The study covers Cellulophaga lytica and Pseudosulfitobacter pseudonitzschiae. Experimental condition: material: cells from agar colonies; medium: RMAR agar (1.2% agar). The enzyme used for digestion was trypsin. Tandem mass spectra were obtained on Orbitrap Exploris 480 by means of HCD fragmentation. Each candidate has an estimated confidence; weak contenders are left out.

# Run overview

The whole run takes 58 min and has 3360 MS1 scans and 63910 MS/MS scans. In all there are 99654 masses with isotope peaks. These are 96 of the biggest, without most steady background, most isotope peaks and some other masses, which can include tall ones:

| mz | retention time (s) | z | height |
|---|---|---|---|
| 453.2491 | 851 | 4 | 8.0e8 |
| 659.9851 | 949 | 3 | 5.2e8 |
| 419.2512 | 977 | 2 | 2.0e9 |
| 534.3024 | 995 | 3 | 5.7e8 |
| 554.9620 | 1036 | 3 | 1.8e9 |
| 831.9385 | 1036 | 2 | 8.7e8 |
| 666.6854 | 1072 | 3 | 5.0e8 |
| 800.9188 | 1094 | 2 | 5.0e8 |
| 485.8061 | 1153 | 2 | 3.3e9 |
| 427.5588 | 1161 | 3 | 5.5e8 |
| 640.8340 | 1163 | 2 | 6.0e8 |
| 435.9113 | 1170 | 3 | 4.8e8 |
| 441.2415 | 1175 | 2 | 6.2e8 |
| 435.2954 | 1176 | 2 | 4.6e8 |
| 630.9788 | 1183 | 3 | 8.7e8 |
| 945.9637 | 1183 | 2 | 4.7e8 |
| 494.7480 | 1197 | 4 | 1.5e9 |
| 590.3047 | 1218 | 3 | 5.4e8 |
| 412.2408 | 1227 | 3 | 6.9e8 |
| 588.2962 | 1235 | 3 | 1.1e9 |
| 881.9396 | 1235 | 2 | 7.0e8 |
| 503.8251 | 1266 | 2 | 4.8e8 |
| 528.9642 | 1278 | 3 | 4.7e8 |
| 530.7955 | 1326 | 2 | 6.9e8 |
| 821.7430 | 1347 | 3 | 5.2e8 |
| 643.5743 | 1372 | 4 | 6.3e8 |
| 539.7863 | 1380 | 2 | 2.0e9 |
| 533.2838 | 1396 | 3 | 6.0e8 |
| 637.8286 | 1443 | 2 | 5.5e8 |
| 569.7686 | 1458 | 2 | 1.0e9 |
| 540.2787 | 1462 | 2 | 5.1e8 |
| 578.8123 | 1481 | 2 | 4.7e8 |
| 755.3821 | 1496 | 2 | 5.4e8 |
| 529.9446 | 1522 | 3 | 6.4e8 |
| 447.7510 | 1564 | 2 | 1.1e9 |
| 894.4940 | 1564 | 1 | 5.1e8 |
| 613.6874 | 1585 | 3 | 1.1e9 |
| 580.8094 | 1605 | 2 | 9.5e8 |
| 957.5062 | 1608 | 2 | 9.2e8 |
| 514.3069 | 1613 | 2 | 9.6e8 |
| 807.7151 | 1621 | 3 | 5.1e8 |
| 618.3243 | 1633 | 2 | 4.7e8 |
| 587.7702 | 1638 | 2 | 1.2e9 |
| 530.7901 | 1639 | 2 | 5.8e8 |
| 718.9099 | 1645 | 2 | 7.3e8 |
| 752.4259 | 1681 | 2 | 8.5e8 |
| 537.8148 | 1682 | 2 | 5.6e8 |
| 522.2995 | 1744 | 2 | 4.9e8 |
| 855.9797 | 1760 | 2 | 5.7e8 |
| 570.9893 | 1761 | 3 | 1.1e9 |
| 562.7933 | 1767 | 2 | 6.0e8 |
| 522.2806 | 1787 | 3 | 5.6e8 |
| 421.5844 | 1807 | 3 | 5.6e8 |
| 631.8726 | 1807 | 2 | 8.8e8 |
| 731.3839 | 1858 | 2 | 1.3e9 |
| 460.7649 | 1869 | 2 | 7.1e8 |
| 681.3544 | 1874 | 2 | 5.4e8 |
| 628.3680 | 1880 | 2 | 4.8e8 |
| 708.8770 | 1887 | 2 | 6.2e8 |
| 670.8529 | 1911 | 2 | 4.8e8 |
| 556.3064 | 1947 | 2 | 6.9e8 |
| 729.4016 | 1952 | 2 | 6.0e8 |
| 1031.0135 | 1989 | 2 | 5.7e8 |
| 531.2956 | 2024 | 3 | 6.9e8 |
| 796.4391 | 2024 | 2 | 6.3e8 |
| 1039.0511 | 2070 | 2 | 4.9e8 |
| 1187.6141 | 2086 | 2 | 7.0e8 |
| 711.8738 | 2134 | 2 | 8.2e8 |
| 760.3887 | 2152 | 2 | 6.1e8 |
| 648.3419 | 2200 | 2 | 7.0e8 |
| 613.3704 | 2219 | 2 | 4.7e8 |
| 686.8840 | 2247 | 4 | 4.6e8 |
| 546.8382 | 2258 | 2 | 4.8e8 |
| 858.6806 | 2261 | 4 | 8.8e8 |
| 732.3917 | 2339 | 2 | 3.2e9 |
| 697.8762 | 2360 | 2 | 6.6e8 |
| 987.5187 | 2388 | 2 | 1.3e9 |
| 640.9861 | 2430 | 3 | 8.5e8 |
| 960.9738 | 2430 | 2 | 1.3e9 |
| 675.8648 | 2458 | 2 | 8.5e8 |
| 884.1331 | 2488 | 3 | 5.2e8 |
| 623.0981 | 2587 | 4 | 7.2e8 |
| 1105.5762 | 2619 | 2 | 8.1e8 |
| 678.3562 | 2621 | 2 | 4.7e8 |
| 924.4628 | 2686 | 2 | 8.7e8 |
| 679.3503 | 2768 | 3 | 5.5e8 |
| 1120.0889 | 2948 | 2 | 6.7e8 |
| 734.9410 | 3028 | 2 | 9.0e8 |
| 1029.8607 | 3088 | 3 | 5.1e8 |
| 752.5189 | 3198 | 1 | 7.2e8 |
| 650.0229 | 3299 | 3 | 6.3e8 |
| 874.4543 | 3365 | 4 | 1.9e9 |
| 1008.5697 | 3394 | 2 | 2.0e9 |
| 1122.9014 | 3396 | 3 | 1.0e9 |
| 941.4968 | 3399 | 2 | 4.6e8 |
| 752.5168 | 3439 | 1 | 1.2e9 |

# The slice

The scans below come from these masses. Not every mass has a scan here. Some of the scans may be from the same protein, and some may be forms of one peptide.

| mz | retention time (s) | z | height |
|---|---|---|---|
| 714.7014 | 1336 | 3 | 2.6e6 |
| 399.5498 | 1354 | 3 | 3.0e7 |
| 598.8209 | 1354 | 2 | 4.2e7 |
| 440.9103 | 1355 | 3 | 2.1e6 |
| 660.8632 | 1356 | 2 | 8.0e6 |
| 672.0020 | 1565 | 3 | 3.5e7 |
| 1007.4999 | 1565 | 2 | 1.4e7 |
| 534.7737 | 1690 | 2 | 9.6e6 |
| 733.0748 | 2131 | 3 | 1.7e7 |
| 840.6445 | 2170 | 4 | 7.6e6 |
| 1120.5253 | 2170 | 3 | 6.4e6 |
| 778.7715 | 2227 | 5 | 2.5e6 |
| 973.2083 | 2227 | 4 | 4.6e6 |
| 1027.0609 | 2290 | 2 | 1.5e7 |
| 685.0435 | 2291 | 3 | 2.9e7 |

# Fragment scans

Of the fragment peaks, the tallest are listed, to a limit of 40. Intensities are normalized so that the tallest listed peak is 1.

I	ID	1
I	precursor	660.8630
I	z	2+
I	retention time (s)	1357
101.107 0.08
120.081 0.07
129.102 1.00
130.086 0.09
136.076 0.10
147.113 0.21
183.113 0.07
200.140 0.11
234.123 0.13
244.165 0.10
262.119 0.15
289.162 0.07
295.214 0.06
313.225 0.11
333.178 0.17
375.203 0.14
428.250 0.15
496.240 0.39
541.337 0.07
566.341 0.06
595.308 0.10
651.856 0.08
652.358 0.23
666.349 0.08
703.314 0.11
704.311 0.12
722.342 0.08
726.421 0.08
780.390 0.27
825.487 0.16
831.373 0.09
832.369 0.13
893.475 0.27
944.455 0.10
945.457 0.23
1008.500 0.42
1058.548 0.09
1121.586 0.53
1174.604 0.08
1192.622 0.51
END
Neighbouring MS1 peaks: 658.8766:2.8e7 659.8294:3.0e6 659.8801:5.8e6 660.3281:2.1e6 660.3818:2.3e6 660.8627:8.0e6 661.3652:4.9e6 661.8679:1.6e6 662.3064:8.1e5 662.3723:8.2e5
Hits:
1) KALDINAVYGEK, 0.99
Assigned peaks: 147.113 y1, 333.178 y3, 496.240 y4, 595.308 y5, 666.349 y6, 780.390 y7, 893.475 y8, 1008.500 y9, 1121.586 y10, 1192.622 y11, 200.140 b2, 313.225 b3, 428.250 b4, 541.337 b5, 726.421 b7, 825.487 b8, 1174.604 b11, 129.102 y1-H2O, 130.086 y1-NH3, 183.113 b2-NH3, 295.214 b3-H2O, 101.107 a1, 651.856 precursor-H2O 2+, 652.358 precursor-NH3 2+, 136.076 imm(Y)
Apparently also in the isolation window: NFIIQGGNADNR/2 at m/z 659.83, with 262.119 b2, 289.162 y2, 375.203 b3, 703.314 y7, 831.373 y8, 944.455 y9

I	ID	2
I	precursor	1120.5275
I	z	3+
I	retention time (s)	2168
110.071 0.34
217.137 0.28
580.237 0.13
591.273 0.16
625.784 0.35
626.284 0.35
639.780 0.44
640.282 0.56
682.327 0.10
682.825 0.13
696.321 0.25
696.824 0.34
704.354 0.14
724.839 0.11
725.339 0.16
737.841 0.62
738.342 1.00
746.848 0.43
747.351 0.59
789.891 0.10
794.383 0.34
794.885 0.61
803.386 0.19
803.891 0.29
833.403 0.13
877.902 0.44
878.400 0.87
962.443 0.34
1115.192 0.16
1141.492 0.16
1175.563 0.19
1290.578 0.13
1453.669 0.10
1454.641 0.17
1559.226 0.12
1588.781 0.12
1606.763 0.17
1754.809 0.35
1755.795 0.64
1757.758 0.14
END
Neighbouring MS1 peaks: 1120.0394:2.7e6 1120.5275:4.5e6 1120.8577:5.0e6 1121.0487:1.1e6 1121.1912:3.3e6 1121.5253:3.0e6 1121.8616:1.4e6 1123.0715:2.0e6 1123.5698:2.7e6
Hits:
1) MISSLHDENNHITIPGFYDNVEELSAEER, 0.90
Assigned peaks: 591.273 y5, 704.354 y6, 833.403 y7, 962.443 y8, 1175.563 y10, 1290.578 y11, 1754.809 y15, 877.902 y15 2+, 1141.492 b10, 639.780 b11 2+, 696.321 b12 2+, 746.848 b13 2+, 803.386 b14 2+, 737.841 b13-H2O 2+, 738.342 b13-NH3 2+, 794.383 b14-H2O 2+, 794.885 b14-NH3 2+, 217.137 a2, 580.237 PGFYD internal, 110.071 imm(H), 640.282 b11 2+ isotope, 696.824 b12 2+ isotope, 747.351 b13 2+ isotope, 803.891 b14 2+ isotope, 878.400 y15 2+ isotope

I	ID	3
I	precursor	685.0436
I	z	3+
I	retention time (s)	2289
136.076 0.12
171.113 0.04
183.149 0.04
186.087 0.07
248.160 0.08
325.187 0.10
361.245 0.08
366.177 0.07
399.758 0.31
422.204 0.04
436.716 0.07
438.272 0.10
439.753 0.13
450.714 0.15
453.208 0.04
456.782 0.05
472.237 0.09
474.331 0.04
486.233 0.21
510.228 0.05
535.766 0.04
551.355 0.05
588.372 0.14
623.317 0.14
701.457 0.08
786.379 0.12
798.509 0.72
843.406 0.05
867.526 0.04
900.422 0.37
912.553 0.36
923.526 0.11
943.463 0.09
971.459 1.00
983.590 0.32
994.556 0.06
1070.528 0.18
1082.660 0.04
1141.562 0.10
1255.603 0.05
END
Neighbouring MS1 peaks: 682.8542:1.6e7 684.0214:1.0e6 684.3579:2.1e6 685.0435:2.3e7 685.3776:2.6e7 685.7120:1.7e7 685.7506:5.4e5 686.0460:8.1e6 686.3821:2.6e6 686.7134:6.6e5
Hits:
1) DLHSGLYGGAVANPINILTK, 0.99
Assigned peaks: 248.160 y2, 361.245 y3, 474.331 y4, 588.372 y5, 701.457 y6, 798.509 y7, 399.758 y7 2+, 912.553 y8, 456.782 y8 2+, 983.590 y9, 1082.660 y10, 366.177 b3, 453.208 b4, 510.228 b5, 623.317 b6, 786.379 b7, 843.406 b8, 422.204 b8 2+, 900.422 b9, 450.714 b9 2+, 971.459 b10, 486.233 b10 2+, 1070.528 b11, 535.766 b11 2+, 1141.562 b12, 1255.603 b13, 943.463 a10, 171.113 GL internal, 186.087 AN internal, 325.187 NPI internal, 438.272 PINI internal, 551.355 PINIL internal, 136.076 imm(Y)

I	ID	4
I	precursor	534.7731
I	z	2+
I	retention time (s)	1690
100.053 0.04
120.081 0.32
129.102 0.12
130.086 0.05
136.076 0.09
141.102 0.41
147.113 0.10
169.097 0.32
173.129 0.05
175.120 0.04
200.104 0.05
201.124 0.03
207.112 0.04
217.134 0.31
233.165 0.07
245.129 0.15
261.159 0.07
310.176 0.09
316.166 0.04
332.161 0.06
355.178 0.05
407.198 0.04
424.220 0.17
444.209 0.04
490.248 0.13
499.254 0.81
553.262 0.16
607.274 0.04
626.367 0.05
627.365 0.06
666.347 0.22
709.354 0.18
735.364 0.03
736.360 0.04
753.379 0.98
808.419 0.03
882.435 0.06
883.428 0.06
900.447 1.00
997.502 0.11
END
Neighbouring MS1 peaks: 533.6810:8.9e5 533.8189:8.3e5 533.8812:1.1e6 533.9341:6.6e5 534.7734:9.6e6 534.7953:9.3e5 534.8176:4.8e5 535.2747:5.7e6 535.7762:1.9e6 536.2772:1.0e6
Hits:
1) APFSLENYK, 0.99
Assigned peaks: 147.113 y1, 310.176 y2, 424.220 y3, 553.262 y4, 666.347 y5, 753.379 y6, 900.447 y7, 997.502 y8, 499.254 y8 2+, 169.097 b2, 316.166 b3, 129.102 y1-H2O, 130.086 y1-NH3, 407.198 y3-NH3, 735.364 y6-H2O, 882.435 y7-H2O, 883.428 y7-NH3, 490.248 y8-H2O 2+, 141.102 a2, 173.129 SL-CO internal, 201.124 SL internal, 217.134 PF-CO internal, 245.129 PF internal, 332.161 PFS internal, 444.209 SLEN internal, 120.081 imm(F), 136.076 imm(Y)

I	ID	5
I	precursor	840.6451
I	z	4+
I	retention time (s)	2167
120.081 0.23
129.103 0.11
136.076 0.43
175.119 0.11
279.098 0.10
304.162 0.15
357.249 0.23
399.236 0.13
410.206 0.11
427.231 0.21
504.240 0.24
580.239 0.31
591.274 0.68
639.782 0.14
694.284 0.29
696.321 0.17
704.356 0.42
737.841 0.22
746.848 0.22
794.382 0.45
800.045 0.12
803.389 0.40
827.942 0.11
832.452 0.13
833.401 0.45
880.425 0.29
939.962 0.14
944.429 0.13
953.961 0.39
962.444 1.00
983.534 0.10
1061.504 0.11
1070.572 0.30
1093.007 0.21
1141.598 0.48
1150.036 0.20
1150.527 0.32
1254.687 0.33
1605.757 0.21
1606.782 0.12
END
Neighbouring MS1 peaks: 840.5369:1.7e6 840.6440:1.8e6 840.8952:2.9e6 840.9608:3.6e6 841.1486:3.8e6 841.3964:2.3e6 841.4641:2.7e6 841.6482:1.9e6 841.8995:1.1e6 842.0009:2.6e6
The same neutral mass as scan 2, at another charge and at about the same time. Shared peaks include scan 2's b11 2+, b12 2+, b13 2+, b14 2+, y5, y6, y7 and y8.
Hits:
1) MISSLHDENNHITIPGFYDNVEELSAEER, 0.99
Assigned peaks: 175.119 y1, 304.162 y2, 504.240 y4, 591.274 y5, 704.356 y6, 833.401 y7, 962.444 y8, 1061.504 y9, 639.782 b11 2+, 696.321 b12 2+, 746.848 b13 2+, 1605.757 b14, 803.389 b14 2+, 880.425 b16 2+, 953.961 b17 2+, 1093.007 b19 2+, 1150.036 b20 2+, 800.045 b21 3+, 944.429 y8-H2O, 737.841 b13-H2O 2+, 794.382 b14-H2O 2+, 279.098 YD internal, 580.239 PGFYD internal, 694.284 PGFYDN internal, 120.081 imm(F), 136.076 imm(Y)
Apparently also in the isolation window: AGANIIASYFAKDAIR/2 at m/z 840.96, with 427.231 b5, 983.534 y8, 1141.598 y10, 1254.687 y11

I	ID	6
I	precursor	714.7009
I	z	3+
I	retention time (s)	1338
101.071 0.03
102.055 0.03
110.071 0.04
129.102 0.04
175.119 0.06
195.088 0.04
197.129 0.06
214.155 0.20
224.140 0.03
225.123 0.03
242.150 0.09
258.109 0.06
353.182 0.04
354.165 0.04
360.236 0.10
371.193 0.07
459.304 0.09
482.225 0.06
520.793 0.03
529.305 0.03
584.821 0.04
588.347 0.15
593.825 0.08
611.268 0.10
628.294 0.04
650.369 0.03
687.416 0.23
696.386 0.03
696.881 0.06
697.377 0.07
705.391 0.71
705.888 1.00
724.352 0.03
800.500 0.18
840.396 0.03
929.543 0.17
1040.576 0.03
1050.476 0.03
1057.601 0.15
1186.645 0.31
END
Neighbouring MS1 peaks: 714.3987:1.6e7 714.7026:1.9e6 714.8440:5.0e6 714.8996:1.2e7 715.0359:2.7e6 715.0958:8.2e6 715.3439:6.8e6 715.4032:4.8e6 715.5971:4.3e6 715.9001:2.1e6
Hits:
1) KALDINAVYGEKGYTTNER, 0.60
2) something else, 0.40
Assigned peaks: 175.119 y1, 840.396 y7, 102.055 imm(E)
Apparently also in the isolation window: QIEQEIVEVGKR/2 at m/z 714.40, with 242.150 b2, 360.236 y3, 371.193 b3, 459.304 y4, 588.347 y5, 628.294 b5, 687.416 y6, 800.500 y7, 929.543 y8, 1057.601 y9, 1186.645 y10

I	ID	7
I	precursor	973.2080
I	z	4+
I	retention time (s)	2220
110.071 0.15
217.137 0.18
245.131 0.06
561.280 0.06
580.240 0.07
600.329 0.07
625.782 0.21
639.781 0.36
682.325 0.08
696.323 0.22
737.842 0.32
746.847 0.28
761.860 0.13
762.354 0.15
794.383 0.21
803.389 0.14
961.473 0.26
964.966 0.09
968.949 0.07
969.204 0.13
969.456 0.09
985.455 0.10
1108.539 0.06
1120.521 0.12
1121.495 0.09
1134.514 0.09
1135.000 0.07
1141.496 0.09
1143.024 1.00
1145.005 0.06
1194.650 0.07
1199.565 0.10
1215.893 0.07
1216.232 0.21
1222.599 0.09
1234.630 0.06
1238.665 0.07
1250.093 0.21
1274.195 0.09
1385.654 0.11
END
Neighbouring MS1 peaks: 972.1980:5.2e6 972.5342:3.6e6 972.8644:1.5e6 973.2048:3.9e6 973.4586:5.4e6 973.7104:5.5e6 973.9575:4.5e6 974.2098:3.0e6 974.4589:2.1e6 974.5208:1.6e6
Relative to scan 2, this peptide measures about 530.24 Da heavier. The peaks in common include that scan's b10, b11 2+, b12 2+, b13 2+ and b14 2+. Shifted by that mass, divided by the ion's charge: that scan's y15 2+ to 1143.024 (y20 2+ here).
Hits:
1) MISSLHDENNHITIPGFYDNVEELSAEERAEMAK, 0.90
Assigned peaks: 682.325 y12 2+, 1143.024 y20 2+, 762.354 y20 3+, 1250.093 y22 2+, 1215.893 y32 3+, 245.131 b2, 1141.496 b10, 639.781 b11 2+, 696.323 b12 2+, 746.847 b13 2+, 803.389 b14 2+, 1199.565 b21 2+, 1134.514 y20-NH3 2+, 737.842 b13-H2O 2+, 794.383 b14-H2O 2+, 217.137 a2, 968.949 precursor-NH3 4+, 580.240 PGFYD internal, 110.071 imm(H), 969.204 precursor-NH3 4+ isotope, 969.456 precursor-NH3 4+ 2nd isotope, 1216.232 y32 3+ isotope

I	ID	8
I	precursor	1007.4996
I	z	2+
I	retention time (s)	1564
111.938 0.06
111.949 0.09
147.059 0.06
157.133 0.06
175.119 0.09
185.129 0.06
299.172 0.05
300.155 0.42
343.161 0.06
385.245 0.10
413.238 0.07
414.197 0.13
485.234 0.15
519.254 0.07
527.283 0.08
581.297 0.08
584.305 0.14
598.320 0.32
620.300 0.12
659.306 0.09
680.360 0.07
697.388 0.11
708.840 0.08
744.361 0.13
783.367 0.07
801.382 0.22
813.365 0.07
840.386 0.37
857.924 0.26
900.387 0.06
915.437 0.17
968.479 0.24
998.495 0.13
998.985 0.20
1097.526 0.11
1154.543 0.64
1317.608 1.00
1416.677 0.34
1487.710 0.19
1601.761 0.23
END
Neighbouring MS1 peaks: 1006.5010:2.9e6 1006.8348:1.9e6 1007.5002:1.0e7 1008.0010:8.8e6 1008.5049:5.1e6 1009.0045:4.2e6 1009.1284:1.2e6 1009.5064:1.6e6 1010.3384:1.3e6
Hits:
1) ALDINAVYGEKGYTTNER, 0.99
Assigned peaks: 175.119 y1, 519.254 y4, 620.300 y5, 783.367 y6, 840.386 y7, 968.479 y8, 1097.526 y9, 1154.543 y10, 1317.608 y11, 659.306 y11 2+, 1416.677 y12, 708.840 y12 2+, 1487.710 y13, 744.361 y13 2+, 1601.761 y14, 801.382 y14 2+, 857.924 y15 2+, 915.437 y16 2+, 185.129 b2, 300.155 b3, 413.238 b4, 527.283 b5, 598.320 b6, 697.388 b7, 581.297 b6-NH3, 680.360 b7-NH3, 157.133 a2, 385.245 a4, 998.495 precursor-H2O 2+, 998.985 precursor-NH3 2+, 299.172 INA internal, 343.161 DIN internal, 414.197 DINA internal

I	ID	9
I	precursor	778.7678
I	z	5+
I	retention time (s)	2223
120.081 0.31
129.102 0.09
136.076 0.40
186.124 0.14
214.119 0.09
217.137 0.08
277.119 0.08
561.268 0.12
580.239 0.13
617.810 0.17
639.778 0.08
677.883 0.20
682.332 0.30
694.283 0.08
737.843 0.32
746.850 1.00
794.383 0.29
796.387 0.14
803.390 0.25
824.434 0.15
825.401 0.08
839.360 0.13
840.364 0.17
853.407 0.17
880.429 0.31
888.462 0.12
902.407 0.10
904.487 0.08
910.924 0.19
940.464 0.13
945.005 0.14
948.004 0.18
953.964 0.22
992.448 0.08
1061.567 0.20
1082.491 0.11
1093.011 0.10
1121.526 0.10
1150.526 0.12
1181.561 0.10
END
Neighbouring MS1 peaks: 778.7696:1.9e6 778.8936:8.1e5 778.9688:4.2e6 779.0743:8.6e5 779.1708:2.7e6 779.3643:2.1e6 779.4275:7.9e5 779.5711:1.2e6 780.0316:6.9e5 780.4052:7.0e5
The same neutral mass as scan 7, in a different charge state and at about the same time. The peaks in common include scan 7's b11 2+, b13 2+, b14 2+ and y12 2+.
Hits:
1) MISSLHDENNHITIPGFYDNVEELSAEERAEMAK, 0.90
Assigned peaks: 1121.526 y10, 561.268 y10 2+, 617.810 y11 2+, 682.332 y12 2+, 796.387 y14 2+, 853.407 y15 2+, 910.924 y16 2+, 992.448 y17 2+, 639.778 b11 2+, 746.850 b13 2+, 803.390 b14 2+, 880.429 b16 2+, 953.964 b17 2+, 1093.011 b19 2+, 129.102 y1-H2O, 902.407 y16-NH3 2+, 737.843 b13-H2O 2+, 794.383 b14-H2O 2+, 217.137 a2, 186.124 NV-CO internal, 214.119 NV internal, 580.239 PGFYD internal, 694.283 PGFYDN internal, 120.081 imm(F), 136.076 imm(Y)

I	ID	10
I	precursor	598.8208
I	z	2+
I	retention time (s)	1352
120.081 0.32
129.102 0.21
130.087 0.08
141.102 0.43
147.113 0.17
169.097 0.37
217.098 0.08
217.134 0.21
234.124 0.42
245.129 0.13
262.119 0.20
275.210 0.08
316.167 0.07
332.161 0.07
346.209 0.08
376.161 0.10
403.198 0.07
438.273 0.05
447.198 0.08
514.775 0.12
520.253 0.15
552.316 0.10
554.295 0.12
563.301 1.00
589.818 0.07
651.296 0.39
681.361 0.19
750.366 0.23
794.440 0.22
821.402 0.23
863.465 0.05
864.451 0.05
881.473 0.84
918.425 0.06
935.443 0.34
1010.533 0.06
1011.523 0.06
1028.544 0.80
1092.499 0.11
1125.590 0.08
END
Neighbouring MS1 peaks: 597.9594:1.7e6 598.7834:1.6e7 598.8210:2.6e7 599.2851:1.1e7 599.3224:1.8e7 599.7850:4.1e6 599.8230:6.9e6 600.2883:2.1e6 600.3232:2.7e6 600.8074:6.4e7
Relative to scan 4, this peptide measures about 128.10 Da heavier. Shared peaks include scan 4's b2, b3 and y1. Moved by the same mass: scan 4's y2 to 438.273 (y3 here), y3 to 552.316 (y4 here), y4 to 681.361 (y5 here), y5 to 794.440 (y6 here), y6 to 881.473 (y7 here).
Hits:
1) APFSLENYKK, 0.99
Assigned peaks: 147.113 y1, 275.210 y2, 438.273 y3, 552.316 y4, 681.361 y5, 794.440 y6, 881.473 y7, 1028.544 y8, 514.775 y8 2+, 1125.590 y9, 563.301 y9 2+, 169.097 b2, 316.167 b3, 403.198 b4, 129.102 y1-H2O, 130.087 y1-NH3, 863.465 y7-H2O, 864.451 y7-NH3, 1010.533 y8-H2O, 1011.523 y8-NH3, 554.295 y9-H2O 2+, 141.102 a2, 589.818 precursor-H2O 2+, 217.134 PF-CO internal, 245.129 PF internal, 332.161 PFS internal, 120.081 imm(F)

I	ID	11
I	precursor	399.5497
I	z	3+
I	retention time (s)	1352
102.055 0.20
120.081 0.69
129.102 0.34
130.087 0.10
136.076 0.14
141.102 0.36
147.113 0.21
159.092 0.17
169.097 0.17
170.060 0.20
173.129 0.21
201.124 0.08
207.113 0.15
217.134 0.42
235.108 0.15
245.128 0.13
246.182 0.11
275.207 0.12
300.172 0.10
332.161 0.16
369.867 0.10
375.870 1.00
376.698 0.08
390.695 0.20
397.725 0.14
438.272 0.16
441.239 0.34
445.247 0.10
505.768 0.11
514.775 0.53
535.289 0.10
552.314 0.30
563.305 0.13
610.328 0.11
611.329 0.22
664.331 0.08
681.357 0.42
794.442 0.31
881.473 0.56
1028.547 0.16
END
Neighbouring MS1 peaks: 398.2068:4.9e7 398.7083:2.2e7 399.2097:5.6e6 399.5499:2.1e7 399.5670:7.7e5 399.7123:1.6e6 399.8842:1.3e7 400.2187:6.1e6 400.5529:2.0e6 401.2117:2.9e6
The same neutral mass as scan 10, at another charge and at about the same time. The peaks in common include scan 10's y3, y4, y5, y6, y7, y8, y8 2+ and y9 2+.
Hits:
1) APFSLENYKK, 0.99
Assigned peaks: 147.113 y1, 275.207 y2, 438.272 y3, 552.314 y4, 681.357 y5, 794.442 y6, 397.725 y6 2+, 881.473 y7, 441.239 y7 2+, 1028.547 y8, 514.775 y8 2+, 563.305 y9 2+, 375.870 y9 3+, 169.097 b2, 129.102 y1-H2O, 130.087 y1-NH3, 535.289 y4-NH3, 664.331 y5-NH3, 505.768 y8-H2O 2+, 141.102 a2, 173.129 SL-CO internal, 201.124 SL internal, 207.113 FS-CO internal, 217.134 PF-CO internal, 235.108 FS internal, 245.128 PF internal, 332.161 PFS internal, 445.247 PFSL internal, 102.055 imm(E), 120.081 imm(F), 136.076 imm(Y)

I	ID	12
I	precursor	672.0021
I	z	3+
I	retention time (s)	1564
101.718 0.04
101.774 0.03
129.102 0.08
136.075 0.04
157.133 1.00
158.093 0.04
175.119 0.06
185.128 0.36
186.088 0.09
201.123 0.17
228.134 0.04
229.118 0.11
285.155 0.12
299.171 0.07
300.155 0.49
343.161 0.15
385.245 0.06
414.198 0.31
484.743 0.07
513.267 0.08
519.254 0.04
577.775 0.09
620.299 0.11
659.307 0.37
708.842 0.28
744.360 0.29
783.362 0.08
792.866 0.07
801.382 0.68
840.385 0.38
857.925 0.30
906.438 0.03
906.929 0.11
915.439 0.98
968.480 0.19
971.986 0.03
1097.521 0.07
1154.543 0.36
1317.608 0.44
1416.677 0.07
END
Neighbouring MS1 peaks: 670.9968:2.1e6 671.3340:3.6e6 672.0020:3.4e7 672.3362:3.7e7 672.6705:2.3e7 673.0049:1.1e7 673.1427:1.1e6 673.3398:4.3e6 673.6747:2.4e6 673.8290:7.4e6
The same neutral mass as scan 8, in a different charge state and at about the same time. Recurring here: scan 8's y11, y11 2+, y12, y12 2+, y13 2+, y14 2+, y15 2+ and y16 2+.
Hits:
1) ALDINAVYGEKGYTTNER, 0.99
Assigned peaks: 175.119 y1, 519.254 y4, 620.299 y5, 783.362 y6, 840.385 y7, 968.480 y8, 484.743 y8 2+, 1097.521 y9, 1154.543 y10, 577.775 y10 2+, 1317.608 y11, 659.307 y11 2+, 1416.677 y12, 708.842 y12 2+, 744.360 y13 2+, 801.382 y14 2+, 857.925 y15 2+, 915.439 y16 2+, 971.986 y17 2+, 185.128 b2, 300.155 b3, 158.093 y1-NH3, 792.866 y14-NH3 2+, 906.438 y16-H2O 2+, 906.929 y16-NH3 2+, 157.133 a2, 186.088 NA internal, 201.123 LD-CO internal, 228.134 IN internal, 229.118 LD internal, 285.155 NAV internal, 299.171 INA internal, 343.161 DIN internal, 414.198 DINA internal, 136.075 imm(Y)

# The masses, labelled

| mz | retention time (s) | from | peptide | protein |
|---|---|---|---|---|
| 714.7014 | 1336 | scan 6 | KALDINAVYGEKGYTTNER (uncertain) | Beta-Ala-His dipeptidase (F0RA92), if the peptide is right |
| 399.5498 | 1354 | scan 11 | APFSLENYKK | Beta-Ala-His dipeptidase (F0RA92) |
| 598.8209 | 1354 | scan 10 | APFSLENYKK | Beta-Ala-His dipeptidase (F0RA92) |
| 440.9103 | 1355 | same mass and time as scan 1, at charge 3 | KALDINAVYGEK | Beta-Ala-His dipeptidase (F0RA92) |
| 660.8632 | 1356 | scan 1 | KALDINAVYGEK | Beta-Ala-His dipeptidase (F0RA92) |
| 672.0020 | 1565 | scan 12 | ALDINAVYGEKGYTTNER | Beta-Ala-His dipeptidase (F0RA92) |
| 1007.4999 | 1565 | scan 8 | ALDINAVYGEKGYTTNER | Beta-Ala-His dipeptidase (F0RA92) |
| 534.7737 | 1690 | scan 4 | APFSLENYK | Beta-Ala-His dipeptidase (F0RA92) |
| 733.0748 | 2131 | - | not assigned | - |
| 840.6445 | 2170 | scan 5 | MISSLHDENNHITIPGFYDNVEELSAEER | Beta-Ala-His dipeptidase (F0RA92) |
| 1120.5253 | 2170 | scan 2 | MISSLHDENNHITIPGFYDNVEELSAEER | Beta-Ala-His dipeptidase (F0RA92) |
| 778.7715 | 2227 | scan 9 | MISSLHDENNHITIPGFYDNVEELSAEERAEMAK | Beta-Ala-His dipeptidase (F0RA92) |
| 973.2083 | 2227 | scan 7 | MISSLHDENNHITIPGFYDNVEELSAEERAEMAK | Beta-Ala-His dipeptidase (F0RA92) |
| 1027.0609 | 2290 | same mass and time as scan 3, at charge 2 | DLHSGLYGGAVANPINILTK | Beta-Ala-His dipeptidase (F0RA92) |
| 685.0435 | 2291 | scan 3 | DLHSGLYGGAVANPINILTK | Beta-Ala-His dipeptidase (F0RA92) |

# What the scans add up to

- Scans 1, 2, 3, 4, 5, 7, 8, 9, 10, 11 and 12: 7 peptides of Beta-Ala-His dipeptidase (Celly_1612, F0RA92). These scans cover residues 216-297 of its 462 residues. Scan 6 may belong here too.